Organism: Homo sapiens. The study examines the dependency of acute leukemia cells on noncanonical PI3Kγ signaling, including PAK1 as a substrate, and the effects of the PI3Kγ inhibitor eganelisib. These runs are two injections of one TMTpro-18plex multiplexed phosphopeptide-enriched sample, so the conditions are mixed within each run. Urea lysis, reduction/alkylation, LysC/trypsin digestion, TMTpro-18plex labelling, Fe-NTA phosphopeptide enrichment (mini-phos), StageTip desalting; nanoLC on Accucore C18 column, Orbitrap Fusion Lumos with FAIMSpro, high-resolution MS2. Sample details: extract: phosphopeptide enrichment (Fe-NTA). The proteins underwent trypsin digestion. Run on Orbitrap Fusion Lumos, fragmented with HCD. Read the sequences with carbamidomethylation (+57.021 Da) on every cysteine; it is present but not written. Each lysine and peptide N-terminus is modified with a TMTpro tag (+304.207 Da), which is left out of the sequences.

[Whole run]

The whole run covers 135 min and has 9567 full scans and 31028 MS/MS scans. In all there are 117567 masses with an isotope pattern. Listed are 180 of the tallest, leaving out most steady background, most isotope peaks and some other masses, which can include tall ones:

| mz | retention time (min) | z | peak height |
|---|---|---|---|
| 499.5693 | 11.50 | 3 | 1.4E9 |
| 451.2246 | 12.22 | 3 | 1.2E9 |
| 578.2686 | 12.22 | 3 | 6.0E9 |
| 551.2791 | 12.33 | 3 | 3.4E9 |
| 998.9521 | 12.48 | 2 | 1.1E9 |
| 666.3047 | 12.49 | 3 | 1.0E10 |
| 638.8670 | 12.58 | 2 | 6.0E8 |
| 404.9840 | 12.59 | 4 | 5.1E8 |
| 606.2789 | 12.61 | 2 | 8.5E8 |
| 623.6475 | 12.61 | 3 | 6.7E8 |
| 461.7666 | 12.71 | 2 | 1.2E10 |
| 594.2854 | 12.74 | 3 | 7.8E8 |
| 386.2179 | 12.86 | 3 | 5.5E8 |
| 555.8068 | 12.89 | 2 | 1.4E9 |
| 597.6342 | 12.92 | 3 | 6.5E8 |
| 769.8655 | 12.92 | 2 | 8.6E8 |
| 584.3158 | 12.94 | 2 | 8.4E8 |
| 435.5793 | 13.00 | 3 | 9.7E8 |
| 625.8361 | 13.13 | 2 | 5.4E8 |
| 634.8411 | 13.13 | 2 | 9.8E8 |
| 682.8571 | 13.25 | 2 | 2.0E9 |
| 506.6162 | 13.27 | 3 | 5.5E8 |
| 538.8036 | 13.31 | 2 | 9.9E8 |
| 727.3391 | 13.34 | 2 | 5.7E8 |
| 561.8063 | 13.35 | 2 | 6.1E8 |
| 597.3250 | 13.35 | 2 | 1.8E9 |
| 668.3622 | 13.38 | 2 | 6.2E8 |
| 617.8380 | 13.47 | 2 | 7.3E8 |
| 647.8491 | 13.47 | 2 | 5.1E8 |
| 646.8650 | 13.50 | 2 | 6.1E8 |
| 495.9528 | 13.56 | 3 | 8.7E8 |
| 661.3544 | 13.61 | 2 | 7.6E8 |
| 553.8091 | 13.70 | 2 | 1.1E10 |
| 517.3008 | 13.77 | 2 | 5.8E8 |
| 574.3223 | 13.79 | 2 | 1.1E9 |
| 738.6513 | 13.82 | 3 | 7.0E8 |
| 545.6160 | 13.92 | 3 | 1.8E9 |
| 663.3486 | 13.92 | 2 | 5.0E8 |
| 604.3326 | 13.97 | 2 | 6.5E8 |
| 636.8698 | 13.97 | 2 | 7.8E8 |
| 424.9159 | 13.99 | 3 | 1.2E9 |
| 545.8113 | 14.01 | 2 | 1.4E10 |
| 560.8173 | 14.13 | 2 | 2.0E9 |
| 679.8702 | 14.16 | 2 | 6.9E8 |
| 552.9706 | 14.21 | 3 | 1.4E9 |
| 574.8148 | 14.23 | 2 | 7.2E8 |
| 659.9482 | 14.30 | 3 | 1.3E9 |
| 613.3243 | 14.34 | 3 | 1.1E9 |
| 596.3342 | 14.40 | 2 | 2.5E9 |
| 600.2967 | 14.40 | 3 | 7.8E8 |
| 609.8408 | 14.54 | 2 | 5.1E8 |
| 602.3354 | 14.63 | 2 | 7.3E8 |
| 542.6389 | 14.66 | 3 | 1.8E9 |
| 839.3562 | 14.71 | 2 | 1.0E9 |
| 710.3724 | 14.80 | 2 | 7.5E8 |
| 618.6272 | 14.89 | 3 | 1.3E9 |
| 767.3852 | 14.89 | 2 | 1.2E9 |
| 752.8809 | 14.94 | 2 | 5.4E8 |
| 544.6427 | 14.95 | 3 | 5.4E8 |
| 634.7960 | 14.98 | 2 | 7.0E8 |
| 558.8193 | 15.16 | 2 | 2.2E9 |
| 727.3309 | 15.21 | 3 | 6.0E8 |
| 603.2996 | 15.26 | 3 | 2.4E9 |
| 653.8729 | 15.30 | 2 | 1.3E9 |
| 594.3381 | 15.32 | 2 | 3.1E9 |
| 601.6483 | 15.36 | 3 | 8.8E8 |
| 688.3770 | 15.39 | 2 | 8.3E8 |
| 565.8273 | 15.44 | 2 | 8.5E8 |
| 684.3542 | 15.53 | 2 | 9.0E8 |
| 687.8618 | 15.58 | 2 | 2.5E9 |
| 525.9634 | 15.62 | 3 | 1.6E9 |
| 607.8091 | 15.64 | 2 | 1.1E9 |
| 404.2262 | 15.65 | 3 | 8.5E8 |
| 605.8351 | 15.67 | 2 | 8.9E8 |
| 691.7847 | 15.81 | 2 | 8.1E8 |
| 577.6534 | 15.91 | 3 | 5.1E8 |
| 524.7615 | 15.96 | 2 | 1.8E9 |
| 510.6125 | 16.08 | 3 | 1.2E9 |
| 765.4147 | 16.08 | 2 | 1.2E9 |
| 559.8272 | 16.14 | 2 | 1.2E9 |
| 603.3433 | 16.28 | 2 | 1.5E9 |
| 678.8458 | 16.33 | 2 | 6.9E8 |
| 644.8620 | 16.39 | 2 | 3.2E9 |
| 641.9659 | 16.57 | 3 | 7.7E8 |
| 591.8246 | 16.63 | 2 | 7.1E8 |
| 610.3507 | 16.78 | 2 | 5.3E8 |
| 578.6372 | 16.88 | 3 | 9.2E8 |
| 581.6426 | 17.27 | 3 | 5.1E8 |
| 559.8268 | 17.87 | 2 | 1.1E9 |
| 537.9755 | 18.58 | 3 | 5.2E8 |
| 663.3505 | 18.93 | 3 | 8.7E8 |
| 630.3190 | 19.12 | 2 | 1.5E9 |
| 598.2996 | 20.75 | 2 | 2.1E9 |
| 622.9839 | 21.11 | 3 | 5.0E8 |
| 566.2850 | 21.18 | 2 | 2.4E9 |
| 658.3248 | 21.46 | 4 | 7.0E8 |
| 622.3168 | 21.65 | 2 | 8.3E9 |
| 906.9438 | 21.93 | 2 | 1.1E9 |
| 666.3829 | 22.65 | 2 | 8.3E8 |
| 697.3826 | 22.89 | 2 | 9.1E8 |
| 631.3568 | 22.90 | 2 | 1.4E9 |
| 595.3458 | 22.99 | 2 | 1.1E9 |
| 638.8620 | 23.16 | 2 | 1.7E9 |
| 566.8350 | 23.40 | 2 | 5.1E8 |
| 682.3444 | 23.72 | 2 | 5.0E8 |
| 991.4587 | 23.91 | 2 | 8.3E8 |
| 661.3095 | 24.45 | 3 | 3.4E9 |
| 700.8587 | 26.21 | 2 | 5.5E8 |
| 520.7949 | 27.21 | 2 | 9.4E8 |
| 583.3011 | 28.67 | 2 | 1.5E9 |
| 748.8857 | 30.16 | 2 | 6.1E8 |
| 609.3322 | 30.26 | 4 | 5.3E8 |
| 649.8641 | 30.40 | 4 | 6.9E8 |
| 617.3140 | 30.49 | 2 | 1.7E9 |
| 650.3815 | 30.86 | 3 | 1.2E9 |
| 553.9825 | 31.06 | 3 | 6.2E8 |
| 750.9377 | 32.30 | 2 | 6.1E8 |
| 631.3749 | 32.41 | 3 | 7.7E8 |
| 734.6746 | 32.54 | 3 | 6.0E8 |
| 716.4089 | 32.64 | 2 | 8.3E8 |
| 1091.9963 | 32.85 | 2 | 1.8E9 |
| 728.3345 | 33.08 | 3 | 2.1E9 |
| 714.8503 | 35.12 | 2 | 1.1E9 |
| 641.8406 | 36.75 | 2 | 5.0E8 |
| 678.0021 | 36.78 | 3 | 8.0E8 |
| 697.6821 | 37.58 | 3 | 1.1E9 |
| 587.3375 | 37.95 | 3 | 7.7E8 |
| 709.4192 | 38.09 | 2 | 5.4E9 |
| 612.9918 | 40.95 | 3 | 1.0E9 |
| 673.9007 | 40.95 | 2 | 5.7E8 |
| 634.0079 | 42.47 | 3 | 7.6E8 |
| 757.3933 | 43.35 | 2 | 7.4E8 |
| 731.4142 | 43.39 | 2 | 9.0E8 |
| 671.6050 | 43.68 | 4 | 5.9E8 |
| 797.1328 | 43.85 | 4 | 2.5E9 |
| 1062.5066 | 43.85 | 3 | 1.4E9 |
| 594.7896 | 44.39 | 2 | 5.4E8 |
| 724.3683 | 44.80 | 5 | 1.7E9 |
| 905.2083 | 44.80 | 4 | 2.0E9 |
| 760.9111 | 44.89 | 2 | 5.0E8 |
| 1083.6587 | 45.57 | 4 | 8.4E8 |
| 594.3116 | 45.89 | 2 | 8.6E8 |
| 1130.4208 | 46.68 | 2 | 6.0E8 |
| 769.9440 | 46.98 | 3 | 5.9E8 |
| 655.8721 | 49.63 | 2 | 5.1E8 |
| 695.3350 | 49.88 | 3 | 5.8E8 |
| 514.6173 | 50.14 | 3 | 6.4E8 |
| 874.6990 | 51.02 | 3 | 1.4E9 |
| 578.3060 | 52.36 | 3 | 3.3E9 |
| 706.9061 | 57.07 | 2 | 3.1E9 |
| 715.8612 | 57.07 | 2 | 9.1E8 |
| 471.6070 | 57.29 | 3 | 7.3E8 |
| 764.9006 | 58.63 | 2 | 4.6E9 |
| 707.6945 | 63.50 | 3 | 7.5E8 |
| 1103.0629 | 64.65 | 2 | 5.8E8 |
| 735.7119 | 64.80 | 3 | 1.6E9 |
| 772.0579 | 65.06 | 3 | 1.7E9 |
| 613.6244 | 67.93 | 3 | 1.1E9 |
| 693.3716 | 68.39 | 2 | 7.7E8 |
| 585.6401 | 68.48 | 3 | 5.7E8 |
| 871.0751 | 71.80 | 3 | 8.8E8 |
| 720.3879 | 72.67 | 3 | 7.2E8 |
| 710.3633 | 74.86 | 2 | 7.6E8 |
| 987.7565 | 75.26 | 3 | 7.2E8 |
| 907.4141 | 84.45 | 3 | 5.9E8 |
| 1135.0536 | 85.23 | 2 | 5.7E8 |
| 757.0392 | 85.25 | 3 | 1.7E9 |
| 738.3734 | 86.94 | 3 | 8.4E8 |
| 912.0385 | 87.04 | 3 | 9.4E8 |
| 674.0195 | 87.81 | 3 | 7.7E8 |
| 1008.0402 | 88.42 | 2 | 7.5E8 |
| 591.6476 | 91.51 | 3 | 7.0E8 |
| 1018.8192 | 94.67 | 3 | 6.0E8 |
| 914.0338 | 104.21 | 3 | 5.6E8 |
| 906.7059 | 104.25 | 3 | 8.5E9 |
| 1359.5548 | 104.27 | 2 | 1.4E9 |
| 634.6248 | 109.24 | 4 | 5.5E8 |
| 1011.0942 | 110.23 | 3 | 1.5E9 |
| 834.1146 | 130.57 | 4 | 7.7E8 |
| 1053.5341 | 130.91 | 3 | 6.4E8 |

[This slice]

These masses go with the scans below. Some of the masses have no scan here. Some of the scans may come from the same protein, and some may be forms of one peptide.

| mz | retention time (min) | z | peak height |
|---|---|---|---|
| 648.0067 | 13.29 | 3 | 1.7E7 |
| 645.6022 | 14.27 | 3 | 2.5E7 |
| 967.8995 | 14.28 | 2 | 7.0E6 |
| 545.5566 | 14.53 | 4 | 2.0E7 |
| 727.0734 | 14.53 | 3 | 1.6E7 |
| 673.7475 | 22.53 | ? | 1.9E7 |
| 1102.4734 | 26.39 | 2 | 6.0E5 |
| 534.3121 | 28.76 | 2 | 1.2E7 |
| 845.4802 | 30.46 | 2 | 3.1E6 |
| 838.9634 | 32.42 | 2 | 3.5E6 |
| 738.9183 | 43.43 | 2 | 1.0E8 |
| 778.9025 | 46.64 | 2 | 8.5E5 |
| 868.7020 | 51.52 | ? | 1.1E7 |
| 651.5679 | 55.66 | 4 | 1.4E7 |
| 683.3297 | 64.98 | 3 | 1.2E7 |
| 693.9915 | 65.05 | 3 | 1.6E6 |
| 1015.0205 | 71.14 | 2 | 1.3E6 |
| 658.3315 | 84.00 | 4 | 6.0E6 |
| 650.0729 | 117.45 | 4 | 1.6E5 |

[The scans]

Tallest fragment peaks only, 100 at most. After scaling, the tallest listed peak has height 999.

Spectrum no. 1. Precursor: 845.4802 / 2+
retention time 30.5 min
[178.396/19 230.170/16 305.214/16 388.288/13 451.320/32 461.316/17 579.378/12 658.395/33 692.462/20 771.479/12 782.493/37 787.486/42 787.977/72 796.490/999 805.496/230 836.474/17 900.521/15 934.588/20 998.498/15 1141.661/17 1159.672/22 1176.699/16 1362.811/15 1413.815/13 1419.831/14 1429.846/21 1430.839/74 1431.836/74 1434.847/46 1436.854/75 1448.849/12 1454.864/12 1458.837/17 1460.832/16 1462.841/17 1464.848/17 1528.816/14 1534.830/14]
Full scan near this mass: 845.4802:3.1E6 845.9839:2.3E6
Interpretation: RQS[Phospho]LELQK
Probability correct: 0.99
Alternative assignments: none in contention
Protein: Tyrosine-protein kinase BAZ1B (BAZ1B, Q9UIG0)
Fragment assignments:
cleaved tag	305.214
y1	451.320
b1	461.316
y2	579.378
b3-H3PO4	658.395
y3	692.462
b4-H3PO4	771.479
prec-H3PO4(2+)	796.490
prec-H2O(2+)	836.474
b5-H3PO4	900.521
y5	934.588
b5	998.498
b7-H3PO4	1141.661

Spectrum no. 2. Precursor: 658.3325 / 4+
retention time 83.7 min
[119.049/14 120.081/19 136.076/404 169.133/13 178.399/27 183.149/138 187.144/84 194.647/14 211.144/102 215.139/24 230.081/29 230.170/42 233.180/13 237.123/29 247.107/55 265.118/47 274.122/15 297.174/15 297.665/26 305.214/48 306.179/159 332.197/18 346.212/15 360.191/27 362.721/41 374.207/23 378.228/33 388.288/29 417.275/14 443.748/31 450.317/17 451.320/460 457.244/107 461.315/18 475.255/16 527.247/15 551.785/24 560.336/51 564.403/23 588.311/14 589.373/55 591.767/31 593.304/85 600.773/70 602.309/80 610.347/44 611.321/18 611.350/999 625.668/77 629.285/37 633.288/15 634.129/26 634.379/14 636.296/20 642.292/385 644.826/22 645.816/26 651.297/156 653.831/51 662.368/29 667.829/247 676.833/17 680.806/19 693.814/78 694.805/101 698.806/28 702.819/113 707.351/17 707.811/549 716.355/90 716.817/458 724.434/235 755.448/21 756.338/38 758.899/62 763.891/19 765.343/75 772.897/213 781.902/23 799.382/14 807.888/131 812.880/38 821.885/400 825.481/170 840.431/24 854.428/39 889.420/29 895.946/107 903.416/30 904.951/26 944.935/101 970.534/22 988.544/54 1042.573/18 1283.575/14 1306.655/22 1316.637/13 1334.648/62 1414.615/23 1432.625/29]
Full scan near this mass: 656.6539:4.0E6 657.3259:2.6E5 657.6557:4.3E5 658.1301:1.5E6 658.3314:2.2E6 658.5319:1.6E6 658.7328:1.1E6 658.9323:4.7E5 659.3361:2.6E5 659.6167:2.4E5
Interpretation: RQPS[Phospho]MSETMPLYTLCK
Probability correct: 0.95
Alternative assignments: none in contention
Protein: RNA polymerase II subunit A C-terminal domain phosphatase (CTDP1, Q9Y5B0)
Fragment assignments:
Imm-Y	136.076
PL-CO internal	183.149
TL-CO internal	187.144
PL internal	211.144
TL internal	215.139
YT-CO internal	237.123
YT-H2O internal	247.107
YT internal	265.118
LC internal	274.122
y2-NH3(2+)	297.665
cleaved tag	305.214
y2(2+)	306.179
y3(2+)	362.721
PLY internal	374.207
b4-H3PO4(2+)	378.228
b5-H3PO4(2+)	443.748
y1	451.320
b1	461.315
PLYT internal	475.255
b6-H2O(2+)	527.247
b7-H3PO4(2+)	551.785
b2	589.373
b7-H2O(2+)	591.767
b7(2+)	600.773
b8-H3PO4(2+)	602.309
y2	611.350
b8-H2O(2+)	642.292
b8(2+)	651.297
prec-H2O(4+)	653.831
b9-H3PO4(2+)	667.829
b9-H2O(2+)	707.811
b10-H3PO4(2+)	716.355
b9(2+)	716.817
y3	724.434
b4-H3PO4	755.448
b10-H2O(2+)	756.338
b10(2+)	765.343
b11-H3PO4(2+)	772.897
b11-H2O(2+)	812.880
b11(2+)	821.885
y4	825.481
b12-H3PO4(2+)	854.428
b12(2+)	903.416
b13-H3PO4(2+)	904.951
b13-H2O(2+)	944.935
y5-H2O	970.534
y5	988.544
b8-H2O	1283.575
b9-H3PO4	1334.648
b9-H2O	1414.615
b9	1432.625

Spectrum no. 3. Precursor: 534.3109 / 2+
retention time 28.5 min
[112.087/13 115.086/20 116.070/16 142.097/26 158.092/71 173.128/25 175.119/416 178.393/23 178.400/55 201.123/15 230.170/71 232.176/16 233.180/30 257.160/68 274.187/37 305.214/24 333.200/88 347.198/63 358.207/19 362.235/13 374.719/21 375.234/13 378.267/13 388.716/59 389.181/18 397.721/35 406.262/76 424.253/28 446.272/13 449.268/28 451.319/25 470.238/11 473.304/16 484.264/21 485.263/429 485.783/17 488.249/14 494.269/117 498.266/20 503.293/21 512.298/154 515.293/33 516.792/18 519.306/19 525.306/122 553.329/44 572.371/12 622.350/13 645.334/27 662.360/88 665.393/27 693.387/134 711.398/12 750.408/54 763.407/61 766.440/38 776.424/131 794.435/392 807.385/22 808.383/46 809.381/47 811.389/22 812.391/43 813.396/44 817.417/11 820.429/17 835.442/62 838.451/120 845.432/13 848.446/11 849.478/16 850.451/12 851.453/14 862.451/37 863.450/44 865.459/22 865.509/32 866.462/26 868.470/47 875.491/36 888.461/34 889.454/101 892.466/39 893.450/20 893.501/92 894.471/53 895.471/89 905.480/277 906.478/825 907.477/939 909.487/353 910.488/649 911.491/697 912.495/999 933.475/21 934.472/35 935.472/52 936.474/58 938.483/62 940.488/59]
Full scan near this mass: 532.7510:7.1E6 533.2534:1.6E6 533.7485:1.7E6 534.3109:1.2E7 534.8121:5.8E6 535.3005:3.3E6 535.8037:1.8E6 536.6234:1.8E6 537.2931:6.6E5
Interpretation: TFS[Dehydrated]ATVR
Probability correct: 0.90
Alternative assignments: none in contention
Protein: Calcium-regulated heat-stable protein 1 (CARHSP1, Q9Y2V2)
Fragment assignments:
Imm-R-NH3	112.087
y1-NH3	158.092
y1	175.119
y2-NH3	257.160
y2	274.187
cleaved tag	305.214
y3-NH3	358.207
y3	375.234
a1	378.267
b1	406.262
y4	446.272
y5-NH3	498.266
y5	515.293
prec-H2O(2+)	525.306
b2	553.329
b3	622.350
y6-NH3	645.334
y6	662.360
a4	665.393
b4	693.387
a5	766.440
b5-H2O	776.424
b5	794.435
a6	865.509
b6-H2O	875.491
b6	893.501

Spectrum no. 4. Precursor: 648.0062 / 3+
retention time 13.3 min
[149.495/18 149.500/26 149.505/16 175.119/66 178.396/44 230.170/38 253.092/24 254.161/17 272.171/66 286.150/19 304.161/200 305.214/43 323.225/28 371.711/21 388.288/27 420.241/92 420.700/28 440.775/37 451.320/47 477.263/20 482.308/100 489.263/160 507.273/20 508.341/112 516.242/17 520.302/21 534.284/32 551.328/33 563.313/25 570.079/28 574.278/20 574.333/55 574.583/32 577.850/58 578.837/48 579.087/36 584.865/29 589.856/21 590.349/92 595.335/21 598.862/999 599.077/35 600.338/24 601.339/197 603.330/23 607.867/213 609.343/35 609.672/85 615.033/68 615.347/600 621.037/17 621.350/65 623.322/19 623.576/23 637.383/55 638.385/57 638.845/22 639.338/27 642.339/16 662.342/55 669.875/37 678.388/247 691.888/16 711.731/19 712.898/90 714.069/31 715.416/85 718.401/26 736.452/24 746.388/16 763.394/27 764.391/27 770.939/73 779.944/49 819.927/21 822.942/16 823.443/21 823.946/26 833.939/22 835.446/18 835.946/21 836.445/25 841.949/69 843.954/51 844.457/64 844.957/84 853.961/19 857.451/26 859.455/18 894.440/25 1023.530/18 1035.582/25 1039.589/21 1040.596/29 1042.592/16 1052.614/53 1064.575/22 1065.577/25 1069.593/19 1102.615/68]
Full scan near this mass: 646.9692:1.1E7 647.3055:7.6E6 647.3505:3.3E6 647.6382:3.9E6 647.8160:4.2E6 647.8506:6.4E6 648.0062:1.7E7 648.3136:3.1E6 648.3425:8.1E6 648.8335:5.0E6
Interpretation: DS[Phospho]PRPGKPDER
Probability correct: 0.99
Alternative assignments: none in contention
Protein: RNA polymerase II subunit A C-terminal domain phosphatase (CTDP1, Q9Y5B0)
Fragment assignments:
y1	175.119
y2-H2O	286.150
y2	304.161
cleaved tag	305.214
b4-H3PO4(2+)	371.711
b1	420.241
b4(2+)	420.700
b2-H3PO4	489.263
y4	516.242
prec-H3PO4(3+)	615.347
y8-NH3(2+)	621.350
y9-NH3(2+)	669.875
y9(2+)	678.388
y10-H3PO4(2+)	712.898
b9-H3PO4(2+)	770.939
b9(2+)	819.927
y7	1102.615

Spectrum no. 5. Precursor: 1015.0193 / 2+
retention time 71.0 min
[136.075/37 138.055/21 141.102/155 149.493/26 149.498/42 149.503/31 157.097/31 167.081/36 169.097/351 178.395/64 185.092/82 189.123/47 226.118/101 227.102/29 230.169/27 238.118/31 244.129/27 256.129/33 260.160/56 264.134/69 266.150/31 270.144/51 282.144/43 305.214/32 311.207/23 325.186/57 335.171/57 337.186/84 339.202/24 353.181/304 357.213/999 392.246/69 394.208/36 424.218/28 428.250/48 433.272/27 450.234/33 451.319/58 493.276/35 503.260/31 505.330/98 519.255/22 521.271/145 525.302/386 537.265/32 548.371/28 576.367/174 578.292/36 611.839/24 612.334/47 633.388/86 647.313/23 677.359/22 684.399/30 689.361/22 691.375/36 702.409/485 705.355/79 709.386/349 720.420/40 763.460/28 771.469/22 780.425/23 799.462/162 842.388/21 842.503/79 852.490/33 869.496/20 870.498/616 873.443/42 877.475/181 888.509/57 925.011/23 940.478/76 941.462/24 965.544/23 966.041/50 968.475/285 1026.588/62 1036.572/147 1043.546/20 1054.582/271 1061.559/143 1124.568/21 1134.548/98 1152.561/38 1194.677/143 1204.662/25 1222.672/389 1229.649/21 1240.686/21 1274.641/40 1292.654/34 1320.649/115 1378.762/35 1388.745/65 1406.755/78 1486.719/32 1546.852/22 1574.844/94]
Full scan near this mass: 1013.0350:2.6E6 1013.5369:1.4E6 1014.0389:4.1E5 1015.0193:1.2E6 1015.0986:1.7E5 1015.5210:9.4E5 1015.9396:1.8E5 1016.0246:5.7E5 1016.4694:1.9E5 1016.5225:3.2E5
Interpretation: SLAGS[Phospho]PAPSPAPSPAPAGL
Probability correct: 0.99
Alternative assignments: none in contention
Protein: Krueppel-like factor 16 (KLF16, Q9BXK1)
Fragment assignments:
PA-CO internal	141.102
PS-CO internal	157.097
PS-H2O internal	167.081
PA internal	169.097
PS internal	185.092
y2	189.123
PAG internal	226.118
APS-H2O internal	238.118
APS internal	256.129
y3	260.160
PSP-H2O internal	264.134
PAP internal	266.150
PSP internal	282.144
cleaved tag	305.214
PAPA internal	337.186
y4-H2O	339.202
PAPS internal	353.181
y4	357.213
b1	392.246
PAPAG internal	394.208
y5	428.250
PAPSP internal	450.234
b2	505.330
PAPSPA internal	521.271
y6	525.302
PSPAPS internal	537.265
a3	548.371
b3	576.367
y7	612.334
b4	633.388
y8-H2O	691.375
b5-H3PO4	702.409
y8	709.386
y9	780.425
b6-H3PO4	799.462
b7-H3PO4	870.498
y10	877.475
a7	940.478
b7	968.475
y12-H2O	1043.546
b9-H3PO4	1054.582
y12	1061.559
a9	1124.568
b9-H2O	1134.548
b9	1152.561
b11-H3PO4	1222.672
y14	1229.649
a11	1292.654
b11	1320.649
b13-H3PO4	1406.755
b13-H2O	1486.719
b15-H3PO4	1574.844

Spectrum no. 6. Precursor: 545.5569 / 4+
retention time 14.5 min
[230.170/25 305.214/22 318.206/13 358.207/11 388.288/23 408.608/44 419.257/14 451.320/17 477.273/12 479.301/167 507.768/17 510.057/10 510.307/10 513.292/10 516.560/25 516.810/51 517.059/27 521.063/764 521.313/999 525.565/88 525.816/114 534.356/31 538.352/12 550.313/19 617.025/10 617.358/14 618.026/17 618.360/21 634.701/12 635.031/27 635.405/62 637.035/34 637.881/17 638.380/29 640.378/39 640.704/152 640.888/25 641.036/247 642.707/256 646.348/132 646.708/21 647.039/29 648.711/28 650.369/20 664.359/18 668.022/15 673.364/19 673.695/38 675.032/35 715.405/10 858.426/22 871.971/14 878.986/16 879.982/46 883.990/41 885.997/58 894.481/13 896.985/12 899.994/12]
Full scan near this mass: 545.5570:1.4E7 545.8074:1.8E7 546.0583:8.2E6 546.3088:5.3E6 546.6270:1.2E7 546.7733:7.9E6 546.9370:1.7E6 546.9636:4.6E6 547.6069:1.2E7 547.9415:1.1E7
Interpretation: NTGS[Phospho]PDRKPSK
Probability correct: 0.85
Alternative assignments: NT[Phospho]GSPDRKPSK, 0.15
The fragments leave the site open.
Protein: Tyrosine-protein kinase BAZ1B (BAZ1B, Q9UIG0)
Fragment assignments for the leading candidate:
cleaved tag	305.214
y3(2+)	318.206
y5(3+)	408.608
b1	419.257
y1	451.320
y7(3+)	479.301
b7-H3PO4(2+)	507.768
prec-H3PO4(4+)	521.063
prec-H3PO4(4+)+i	521.313
y4(2+)	534.356
y2	538.352
y3	635.405
b4-H3PO4	646.348
b6-H3PO4	858.426
y10-H2O(2+)	871.971

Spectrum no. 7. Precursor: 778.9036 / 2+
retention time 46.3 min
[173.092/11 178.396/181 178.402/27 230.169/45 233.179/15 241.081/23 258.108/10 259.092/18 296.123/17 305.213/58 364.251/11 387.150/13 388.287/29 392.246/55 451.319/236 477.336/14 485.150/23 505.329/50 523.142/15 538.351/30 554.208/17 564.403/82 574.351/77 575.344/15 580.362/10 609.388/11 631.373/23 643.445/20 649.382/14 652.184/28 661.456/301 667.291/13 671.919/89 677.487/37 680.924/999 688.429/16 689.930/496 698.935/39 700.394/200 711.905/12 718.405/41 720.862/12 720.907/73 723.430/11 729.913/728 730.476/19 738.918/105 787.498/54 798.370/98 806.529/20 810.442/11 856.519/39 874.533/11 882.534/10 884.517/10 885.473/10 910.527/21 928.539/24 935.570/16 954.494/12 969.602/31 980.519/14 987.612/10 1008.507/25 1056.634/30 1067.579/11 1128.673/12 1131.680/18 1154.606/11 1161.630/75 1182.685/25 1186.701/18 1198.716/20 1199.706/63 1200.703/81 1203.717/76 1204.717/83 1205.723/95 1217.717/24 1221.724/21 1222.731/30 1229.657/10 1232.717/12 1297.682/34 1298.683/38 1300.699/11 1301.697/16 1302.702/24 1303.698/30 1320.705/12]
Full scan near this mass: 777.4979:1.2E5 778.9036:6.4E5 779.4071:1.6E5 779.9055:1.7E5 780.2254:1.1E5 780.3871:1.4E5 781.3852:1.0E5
Interpretation: SLS[Phospho]GS[Phospho]PLK
Probability correct: 0.99
Alternative assignments: none in contention
Protein: Tyrosine-protein kinase BAZ1B (BAZ1B, Q9UIG0)
Fragment assignments:
cleaved tag	305.213
a1	364.251
b1	392.246
y1	451.319
a2	477.336
b2	505.329
y2	564.403
b3-H3PO4	574.351
b4-H3PO4	631.373
y3-H2O	643.445
y3	661.456
prec-H3PO4(2+)	729.913
y4-H3PO4	730.476
y5-H3PO4	787.498
b5-H3PO4	798.370
y4-H2O	810.442
y5	885.473
y6-H3PO4	954.494
b7-H3PO4	1008.507
y7-H3PO4	1067.579

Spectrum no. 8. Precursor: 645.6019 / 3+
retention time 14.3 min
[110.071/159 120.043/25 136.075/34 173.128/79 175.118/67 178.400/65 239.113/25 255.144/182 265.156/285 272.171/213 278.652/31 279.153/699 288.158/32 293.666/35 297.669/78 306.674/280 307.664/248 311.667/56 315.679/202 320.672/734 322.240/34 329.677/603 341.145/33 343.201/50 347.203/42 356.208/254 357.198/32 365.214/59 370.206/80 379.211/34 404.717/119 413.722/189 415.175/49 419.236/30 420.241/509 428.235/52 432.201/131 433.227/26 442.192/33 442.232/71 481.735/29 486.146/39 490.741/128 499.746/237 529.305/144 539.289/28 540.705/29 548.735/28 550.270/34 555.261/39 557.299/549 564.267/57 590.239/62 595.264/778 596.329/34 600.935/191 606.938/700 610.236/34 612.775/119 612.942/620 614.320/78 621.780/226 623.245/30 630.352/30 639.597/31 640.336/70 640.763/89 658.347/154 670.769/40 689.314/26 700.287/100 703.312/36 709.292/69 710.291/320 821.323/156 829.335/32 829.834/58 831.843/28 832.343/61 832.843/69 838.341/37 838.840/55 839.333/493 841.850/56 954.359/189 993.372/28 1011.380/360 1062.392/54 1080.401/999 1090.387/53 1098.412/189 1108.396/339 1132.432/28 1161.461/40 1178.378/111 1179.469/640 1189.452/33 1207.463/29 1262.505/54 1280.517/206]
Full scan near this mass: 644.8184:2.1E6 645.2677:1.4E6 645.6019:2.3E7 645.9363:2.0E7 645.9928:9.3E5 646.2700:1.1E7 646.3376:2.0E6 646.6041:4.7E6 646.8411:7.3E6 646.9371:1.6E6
Interpretation: DHTVS[Phospho]GDEDYCPR
Probability correct: 0.99
Alternative assignments: none in contention
Protein: Tyrosine-protein kinase BAZ1B (BAZ1B, Q9UIG0)
Fragment assignments:
Imm-H	110.071
Imm-Y	136.075
y1	175.118
HT internal	239.113
y2-NH3	255.144
y2	272.171
b2(2+)	279.153
b3-H2O(2+)	320.672
b3(2+)	329.677
b4-H2O(2+)	370.206
b4(2+)	379.211
b5-H3PO4(2+)	413.722
y3-NH3	415.175
b1	420.241
y3	432.201
b6-H3PO4(2+)	442.232
b7-H3PO4(2+)	499.746
a2	529.305
b2-H2O	539.289
y9-H3PO4(2+)	540.705
b7(2+)	548.735
b2	557.299
b8-H3PO4(2+)	564.267
y10-H3PO4(2+)	590.239
y4	595.264
prec-H3PO4(3+)	612.942
b9-H3PO4(2+)	621.780
a3	630.352
prec-H2O(3+)	639.597
b3-H2O	640.336
y11-H3PO4(2+)	640.763
b3	658.347
b9(2+)	670.769
b10-H3PO4(2+)	703.312
y12-H3PO4(2+)	709.292
y5	710.291
y6-H2O	821.323
y6	839.333
y7	954.359
y8-H2O	993.372
y8	1011.380
y9-H3PO4	1080.401
y9	1178.378
y10-H3PO4	1179.469
y11-H3PO4	1280.517

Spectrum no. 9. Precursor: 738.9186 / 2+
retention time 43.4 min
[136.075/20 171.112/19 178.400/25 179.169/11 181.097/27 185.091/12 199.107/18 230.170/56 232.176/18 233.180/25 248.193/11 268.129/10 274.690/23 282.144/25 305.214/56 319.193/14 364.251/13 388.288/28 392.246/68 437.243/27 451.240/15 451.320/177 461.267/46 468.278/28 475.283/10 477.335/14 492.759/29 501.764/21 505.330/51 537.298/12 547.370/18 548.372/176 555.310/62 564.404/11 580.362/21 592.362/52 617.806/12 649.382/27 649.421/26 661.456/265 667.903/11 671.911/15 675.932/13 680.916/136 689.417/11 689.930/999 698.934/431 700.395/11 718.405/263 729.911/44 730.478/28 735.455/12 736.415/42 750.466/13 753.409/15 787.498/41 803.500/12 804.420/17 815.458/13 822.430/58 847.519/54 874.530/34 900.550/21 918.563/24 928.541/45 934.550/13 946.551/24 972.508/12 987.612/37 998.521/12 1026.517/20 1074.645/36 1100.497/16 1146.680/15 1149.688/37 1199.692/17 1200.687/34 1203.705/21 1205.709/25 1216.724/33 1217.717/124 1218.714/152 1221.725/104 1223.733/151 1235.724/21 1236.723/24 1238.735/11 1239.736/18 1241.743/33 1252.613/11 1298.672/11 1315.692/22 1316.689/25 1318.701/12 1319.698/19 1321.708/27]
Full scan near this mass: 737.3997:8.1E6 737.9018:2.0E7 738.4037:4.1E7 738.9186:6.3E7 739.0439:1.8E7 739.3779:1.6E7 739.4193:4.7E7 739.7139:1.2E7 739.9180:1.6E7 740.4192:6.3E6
Against scan 7, this peptide measures about 79.97 Da lighter. Recurring here: that scan's b1, b2, y1, y2 and y3.
Interpretation: SLSGS[Phospho]PLK
Probability correct: 0.99
Alternative assignments: none in contention
Protein: Tyrosine-protein kinase BAZ1B (BAZ1B, Q9UIG0)
Fragment assignments:
cleaved tag	305.214
a1	364.251
b1	392.246
y1	451.320
a2	477.335
b2	505.330
y2	564.404
b3	592.362
b4	649.382
y3	661.456
prec-H3PO4(2+)	689.930
b5-H3PO4	718.405
prec-H2O(2+)	729.911
y4-H3PO4	730.478
y5-H3PO4	787.498
b6-H3PO4	815.458
y6-H3PO4	874.530
b7-H3PO4	928.541
y6	972.508
y7-H3PO4	987.612
a7	998.521
b7	1026.517

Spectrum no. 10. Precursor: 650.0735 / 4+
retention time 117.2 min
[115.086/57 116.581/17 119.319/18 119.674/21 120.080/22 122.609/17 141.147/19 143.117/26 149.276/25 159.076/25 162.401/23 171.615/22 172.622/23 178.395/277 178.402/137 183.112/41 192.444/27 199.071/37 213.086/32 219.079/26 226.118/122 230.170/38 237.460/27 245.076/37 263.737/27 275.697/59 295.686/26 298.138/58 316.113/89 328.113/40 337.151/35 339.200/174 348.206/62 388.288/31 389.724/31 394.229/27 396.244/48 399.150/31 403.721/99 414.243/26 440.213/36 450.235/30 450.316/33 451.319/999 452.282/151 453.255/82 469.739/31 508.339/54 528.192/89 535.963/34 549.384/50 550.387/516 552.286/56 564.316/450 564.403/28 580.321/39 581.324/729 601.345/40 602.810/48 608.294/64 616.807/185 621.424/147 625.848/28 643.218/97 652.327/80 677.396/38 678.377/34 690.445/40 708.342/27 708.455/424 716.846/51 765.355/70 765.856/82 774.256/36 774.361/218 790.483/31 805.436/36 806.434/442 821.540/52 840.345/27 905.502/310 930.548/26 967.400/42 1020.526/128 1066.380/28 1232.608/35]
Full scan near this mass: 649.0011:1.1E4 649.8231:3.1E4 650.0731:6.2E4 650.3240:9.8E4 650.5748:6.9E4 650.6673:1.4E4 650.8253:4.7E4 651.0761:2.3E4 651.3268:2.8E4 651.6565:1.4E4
Interpretation: FEPQVDT[Phospho]EAEDMISAVK
Probability correct: 0.99
Alternative assignments: none in contention
Protein: Tyrosine-protein kinase BAZ1B (BAZ1B, Q9UIG0)
Fragment assignments:
Imm-F	120.080
SA internal	159.076
PQ internal	226.118
ED internal	245.076
y2(2+)	275.697
AED internal	316.113
PQVD internal	440.213
y1	451.319
b1	452.282
y2	550.387
b2	581.324
y3	621.424
b3	678.377
y4-H2O	690.445
y4	708.455
b4	806.434
y5	821.540
b5	905.502
b6	1020.526
b8-H3PO4	1232.608

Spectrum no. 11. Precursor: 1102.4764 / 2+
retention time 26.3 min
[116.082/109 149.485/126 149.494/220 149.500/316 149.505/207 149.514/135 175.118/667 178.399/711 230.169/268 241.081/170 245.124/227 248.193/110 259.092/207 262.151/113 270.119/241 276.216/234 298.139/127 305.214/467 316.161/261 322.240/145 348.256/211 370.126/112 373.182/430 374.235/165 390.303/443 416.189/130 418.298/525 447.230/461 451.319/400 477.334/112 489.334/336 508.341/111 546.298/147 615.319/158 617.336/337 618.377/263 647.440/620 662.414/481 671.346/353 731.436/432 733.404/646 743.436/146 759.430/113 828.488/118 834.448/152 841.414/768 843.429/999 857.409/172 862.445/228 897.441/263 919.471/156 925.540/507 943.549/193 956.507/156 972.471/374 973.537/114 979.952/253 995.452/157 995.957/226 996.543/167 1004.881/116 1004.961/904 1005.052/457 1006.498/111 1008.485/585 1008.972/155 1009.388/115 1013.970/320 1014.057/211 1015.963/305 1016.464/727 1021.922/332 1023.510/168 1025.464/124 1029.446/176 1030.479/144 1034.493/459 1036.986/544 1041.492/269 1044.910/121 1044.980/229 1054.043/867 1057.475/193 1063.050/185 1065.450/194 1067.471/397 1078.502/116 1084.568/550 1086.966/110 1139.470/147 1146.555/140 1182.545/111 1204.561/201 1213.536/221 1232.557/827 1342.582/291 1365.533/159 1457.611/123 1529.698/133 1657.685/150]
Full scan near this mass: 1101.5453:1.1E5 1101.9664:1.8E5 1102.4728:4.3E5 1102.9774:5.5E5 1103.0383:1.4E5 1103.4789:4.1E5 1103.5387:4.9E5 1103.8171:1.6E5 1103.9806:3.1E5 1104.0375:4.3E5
Interpretation: unidentified

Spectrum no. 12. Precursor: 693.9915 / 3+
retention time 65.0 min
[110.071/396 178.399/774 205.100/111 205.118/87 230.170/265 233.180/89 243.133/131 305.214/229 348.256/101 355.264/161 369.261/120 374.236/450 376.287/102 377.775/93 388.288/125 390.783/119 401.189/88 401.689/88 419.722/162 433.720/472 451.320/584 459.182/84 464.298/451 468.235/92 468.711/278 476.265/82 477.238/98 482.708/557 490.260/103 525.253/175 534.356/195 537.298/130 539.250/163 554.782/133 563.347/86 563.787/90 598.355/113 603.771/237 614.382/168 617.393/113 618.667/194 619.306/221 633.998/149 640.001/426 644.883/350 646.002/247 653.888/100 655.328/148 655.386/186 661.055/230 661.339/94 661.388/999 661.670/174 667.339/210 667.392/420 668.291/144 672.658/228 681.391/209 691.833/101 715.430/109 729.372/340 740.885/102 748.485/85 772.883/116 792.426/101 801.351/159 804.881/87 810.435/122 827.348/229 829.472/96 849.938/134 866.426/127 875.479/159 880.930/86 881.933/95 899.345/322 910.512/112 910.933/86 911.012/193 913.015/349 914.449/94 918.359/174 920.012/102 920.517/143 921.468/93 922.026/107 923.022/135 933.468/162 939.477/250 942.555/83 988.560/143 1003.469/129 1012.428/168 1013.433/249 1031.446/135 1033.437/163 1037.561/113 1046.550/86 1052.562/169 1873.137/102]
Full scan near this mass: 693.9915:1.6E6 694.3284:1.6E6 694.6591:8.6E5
Interpretation: S[Phospho]PEEHLEEM[Oxidation]M[Oxidation]K
Probability correct: 0.99
Alternative assignments: none in contention
Protein: Tyrosine-protein kinase BAZ1B (BAZ1B, Q9UIG0)
Fragment assignments:
Imm-H	110.071
cleaved tag	305.214
b5-H3PO4(2+)	433.720
y1	451.320
b5(2+)	482.708
b6-H3PO4(2+)	490.260
y2-CH4SO	534.356
b6(2+)	539.250
b7-H3PO4(2+)	554.782
y2	598.355
b7(2+)	603.771
b8-H3PO4(2+)	619.306
b8(2+)	668.291
prec-CH4SO(3+)	672.658
y3-CH4SO	681.391
y8(2+)	691.833
b4-H3PO4	729.372
y10-CH4SO(2+)	772.883
y10(2+)	804.881
y4-CH4SO	810.435
b4	827.348
b5-H3PO4	866.426
y5-CH4SO	939.477
y5	1003.469
y6-CH4SO	1052.562

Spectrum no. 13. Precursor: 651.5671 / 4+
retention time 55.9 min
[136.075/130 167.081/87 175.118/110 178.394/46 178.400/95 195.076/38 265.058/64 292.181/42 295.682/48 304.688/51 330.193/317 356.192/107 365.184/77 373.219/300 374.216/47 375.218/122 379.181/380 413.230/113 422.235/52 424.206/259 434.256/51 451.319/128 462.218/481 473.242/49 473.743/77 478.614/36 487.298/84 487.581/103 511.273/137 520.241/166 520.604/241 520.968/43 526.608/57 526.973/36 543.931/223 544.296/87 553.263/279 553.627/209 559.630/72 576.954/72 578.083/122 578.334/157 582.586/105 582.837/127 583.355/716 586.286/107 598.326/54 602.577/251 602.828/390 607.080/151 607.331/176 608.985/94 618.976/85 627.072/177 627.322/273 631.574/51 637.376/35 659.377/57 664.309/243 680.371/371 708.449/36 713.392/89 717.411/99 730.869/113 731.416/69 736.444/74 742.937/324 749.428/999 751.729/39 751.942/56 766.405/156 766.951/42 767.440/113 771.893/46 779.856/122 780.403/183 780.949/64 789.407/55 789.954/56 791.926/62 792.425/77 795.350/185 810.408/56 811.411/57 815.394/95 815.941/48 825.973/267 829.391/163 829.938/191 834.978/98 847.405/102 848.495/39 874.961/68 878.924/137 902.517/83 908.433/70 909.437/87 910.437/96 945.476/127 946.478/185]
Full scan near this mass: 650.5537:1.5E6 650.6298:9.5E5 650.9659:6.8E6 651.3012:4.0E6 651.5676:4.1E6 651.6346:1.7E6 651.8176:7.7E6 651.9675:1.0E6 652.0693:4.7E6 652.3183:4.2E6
Interpretation: ERS[Phospho]PS[Phospho]PLRGNVVPS[Phospho]PLPTR
Probability correct: 0.99
Alternative assignments: none in contention
Protein: Calcium-regulated heat-stable protein 1 (CARHSP1, Q9Y2V2)
Fragment assignments:
y1	175.118
S[Phospho]P internal	265.058
y5(2+)	292.181
b2(2+)	295.682
b3-H3PO4(2+)	330.193
y3-NH3	356.192
y3	373.219
y7-H3PO4(2+)	375.218
b3(2+)	379.181
y7(2+)	424.206
b1	434.256
b5-H3PO4(2+)	462.218
y8(2+)	473.743
b10(3+)	520.241
b11(3+)	553.263
y5	583.355
b12(3+)	586.286
prec-H3PO4(4+)	627.072
prec-H3PO4(4+)+i	627.322
PLRGNV internal	637.376
b3-H3PO4	659.377
b10-H3PO4(2+)	730.869
y14-H3PO4(2+)	742.937
y7-H3PO4	749.428
b10(2+)	779.856
b11-H3PO4(2+)	780.403
y14(2+)	791.926
y14(2+)+i	792.425
b11(2+)	829.391
b12-H3PO4(2+)	829.938
y7	847.405
y8-H3PO4	848.495
y16-H3PO4(2+)	874.961
b12(2+)	878.924
y8	946.478

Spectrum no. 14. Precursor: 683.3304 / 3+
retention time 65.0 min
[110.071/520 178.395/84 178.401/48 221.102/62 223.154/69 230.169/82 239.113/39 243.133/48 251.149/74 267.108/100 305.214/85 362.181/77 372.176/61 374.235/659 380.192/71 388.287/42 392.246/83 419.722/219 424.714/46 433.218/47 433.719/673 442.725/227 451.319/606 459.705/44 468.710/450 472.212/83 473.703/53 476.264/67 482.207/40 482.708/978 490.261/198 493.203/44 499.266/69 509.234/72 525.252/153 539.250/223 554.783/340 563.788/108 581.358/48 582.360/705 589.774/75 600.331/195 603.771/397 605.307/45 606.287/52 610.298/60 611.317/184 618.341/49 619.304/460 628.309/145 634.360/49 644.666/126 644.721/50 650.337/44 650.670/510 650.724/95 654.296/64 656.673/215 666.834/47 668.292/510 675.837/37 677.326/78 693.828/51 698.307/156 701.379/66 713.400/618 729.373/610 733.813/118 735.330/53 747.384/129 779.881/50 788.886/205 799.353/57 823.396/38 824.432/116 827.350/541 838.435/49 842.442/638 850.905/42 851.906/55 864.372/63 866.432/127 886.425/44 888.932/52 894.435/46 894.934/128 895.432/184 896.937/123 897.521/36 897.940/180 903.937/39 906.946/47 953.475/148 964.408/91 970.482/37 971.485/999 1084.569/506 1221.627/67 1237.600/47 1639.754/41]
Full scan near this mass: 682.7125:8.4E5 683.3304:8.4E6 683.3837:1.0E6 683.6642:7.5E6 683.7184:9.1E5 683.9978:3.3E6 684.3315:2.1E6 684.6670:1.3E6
Compared with scan 12, this peptide measures about 31.98 Da lighter. The peaks in common include that scan's b4, b5(2+), b6(2+), b7(2+), b8(2+) and y1. Moved by the same mass, divided by the ion's charge: scan 12's y5 to 971.485, y8(2+) to 675.837, y10(2+) to 788.886.
Interpretation: S[Phospho]PEEHLEEMMK
Probability correct: 0.99
Alternative assignments: none in contention
Protein: Tyrosine-protein kinase BAZ1B (BAZ1B, Q9UIG0)
Fragment assignments:
Imm-H	110.071
HL-CO internal	223.154
EH-CO internal	239.113
LE internal	243.133
HL internal	251.149
EH internal	267.108
cleaved tag	305.214
EHL-H2O internal	362.181
LEE internal	372.176
EHL internal	380.192
b5-H3PO4(2+)	433.719
y1	451.319
b1	472.212
b5-H2O(2+)	473.703
b5(2+)	482.708
b6-H3PO4(2+)	490.261
PEEH internal	493.203
EEHL internal	509.234
b6(2+)	539.250
b7-H3PO4(2+)	554.783
y2	582.360
b3-H3PO4	600.331
b7(2+)	603.771
PEEHL internal	606.287
y7(2+)	611.317
b8-H3PO4(2+)	619.304
prec-H3PO4(3+)	650.670
y8-H2O(2+)	666.834
b8(2+)	668.292
y8(2+)	675.837
prec-H2O(3+)	677.326
b3	698.307
y3	713.400
b4-H3PO4	729.373
b9(2+)	733.813
PEEHLE internal	735.330
y10-H2O(2+)	779.881
y10(2+)	788.886
a4	799.353
y4-H2O	824.432
b4	827.350
y4	842.442
b5-H3PO4	866.432
y5-H2O	953.475
b5	964.408
y5	971.485
y6	1084.569
y7	1221.627
b8-H3PO4	1237.600

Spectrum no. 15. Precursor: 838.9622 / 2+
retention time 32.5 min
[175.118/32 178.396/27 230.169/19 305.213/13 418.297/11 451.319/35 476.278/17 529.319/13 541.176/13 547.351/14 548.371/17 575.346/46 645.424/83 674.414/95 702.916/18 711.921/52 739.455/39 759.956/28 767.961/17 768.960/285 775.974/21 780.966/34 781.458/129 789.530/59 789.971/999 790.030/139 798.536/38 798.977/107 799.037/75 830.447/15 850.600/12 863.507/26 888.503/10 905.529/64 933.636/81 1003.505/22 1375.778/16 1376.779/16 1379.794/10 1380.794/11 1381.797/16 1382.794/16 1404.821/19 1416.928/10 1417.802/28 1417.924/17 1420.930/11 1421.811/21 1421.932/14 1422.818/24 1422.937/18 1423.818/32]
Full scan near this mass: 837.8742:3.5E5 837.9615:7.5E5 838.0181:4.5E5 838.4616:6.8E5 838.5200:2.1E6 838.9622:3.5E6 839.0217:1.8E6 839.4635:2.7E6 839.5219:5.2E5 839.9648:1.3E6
Interpretation: GNVVPS[Phospho]PLPTRR
Probability correct: 0.99
Alternative assignments: none in contention
Protein: Calcium-regulated heat-stable protein 1 (CARHSP1, Q9Y2V2)
Fragment assignments:
y1	175.118
cleaved tag	305.213
b2	476.278
y4	529.319
a3	547.351
b3	575.346
b4	674.414
b11-H3PO4(2+)	702.916
y6	739.455
prec-H3PO4(2+)	789.971
prec-NH3(2+)	830.447
y8-H3PO4	905.529
y8	1003.505
b11-H3PO4	1404.821

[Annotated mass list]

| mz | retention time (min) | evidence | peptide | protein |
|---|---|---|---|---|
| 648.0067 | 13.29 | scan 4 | DS[Phospho]PRPGKPDER | CTDP1 |
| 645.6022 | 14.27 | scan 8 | DHTVS[Phospho]GDEDYCPR | BAZ1B |
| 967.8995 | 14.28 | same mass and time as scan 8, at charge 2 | DHTVS[Phospho]GDEDYCPR | BAZ1B |
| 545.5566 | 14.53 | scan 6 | NTGS[Phospho]PDRKPSK (site uncertain) | BAZ1B |
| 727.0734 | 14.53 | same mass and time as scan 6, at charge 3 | NTGS[Phospho]PDRKPSK (site uncertain) | BAZ1B |
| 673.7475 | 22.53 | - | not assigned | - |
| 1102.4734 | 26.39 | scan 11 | not assigned | - |
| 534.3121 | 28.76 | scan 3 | TFS[Dehydrated]ATVR | CARHSP1 |
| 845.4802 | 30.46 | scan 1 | RQS[Phospho]LELQK | BAZ1B |
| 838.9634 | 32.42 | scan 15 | GNVVPS[Phospho]PLPTRR | CARHSP1 |
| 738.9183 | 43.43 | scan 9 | SLSGS[Phospho]PLK | BAZ1B |
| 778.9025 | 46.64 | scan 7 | SLS[Phospho]GS[Phospho]PLK | BAZ1B |
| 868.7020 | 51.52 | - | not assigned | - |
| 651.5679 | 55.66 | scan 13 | ERS[Phospho]PS[Phospho]PLRGNVVPS[Phospho]PLPTR | CARHSP1 |
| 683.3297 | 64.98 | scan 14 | S[Phospho]PEEHLEEMMK | BAZ1B |
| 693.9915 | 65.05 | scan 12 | S[Phospho]PEEHLEEM[Oxidation]M[Oxidation]K | BAZ1B |
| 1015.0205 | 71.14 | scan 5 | SLAGS[Phospho]PAPSPAPSPAPAGL | KLF16 |
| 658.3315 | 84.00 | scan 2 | RQPS[Phospho]MSETMPLYTLCK | CTDP1 |
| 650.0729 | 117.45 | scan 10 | FEPQVDT[Phospho]EAEDMISAVK | BAZ1B |

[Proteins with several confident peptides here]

- Scans 1, 6, 7, 8, 9, 10, 12 and 14: 6 peptides of Tyrosine-protein kinase BAZ1B (BAZ1B, Q9UIG0). These scans cover residues 309-319, 345-352, 361-371, 827-843, 943-955 and 1340-1347 of its 1483 residues.
- Scans 2 and 4: 2 peptides of RNA polymerase II subunit A C-terminal domain phosphatase (CTDP1, Q9Y5B0). These scans cover residues 394-404 and 836-851 of its 961 residues.
- Scans 3, 13 and 15: 3 peptides of Calcium-regulated heat-stable protein 1 (CARHSP1, Q9Y2V2). These scans cover residues 28-47 and 50-56 of its 147 residues.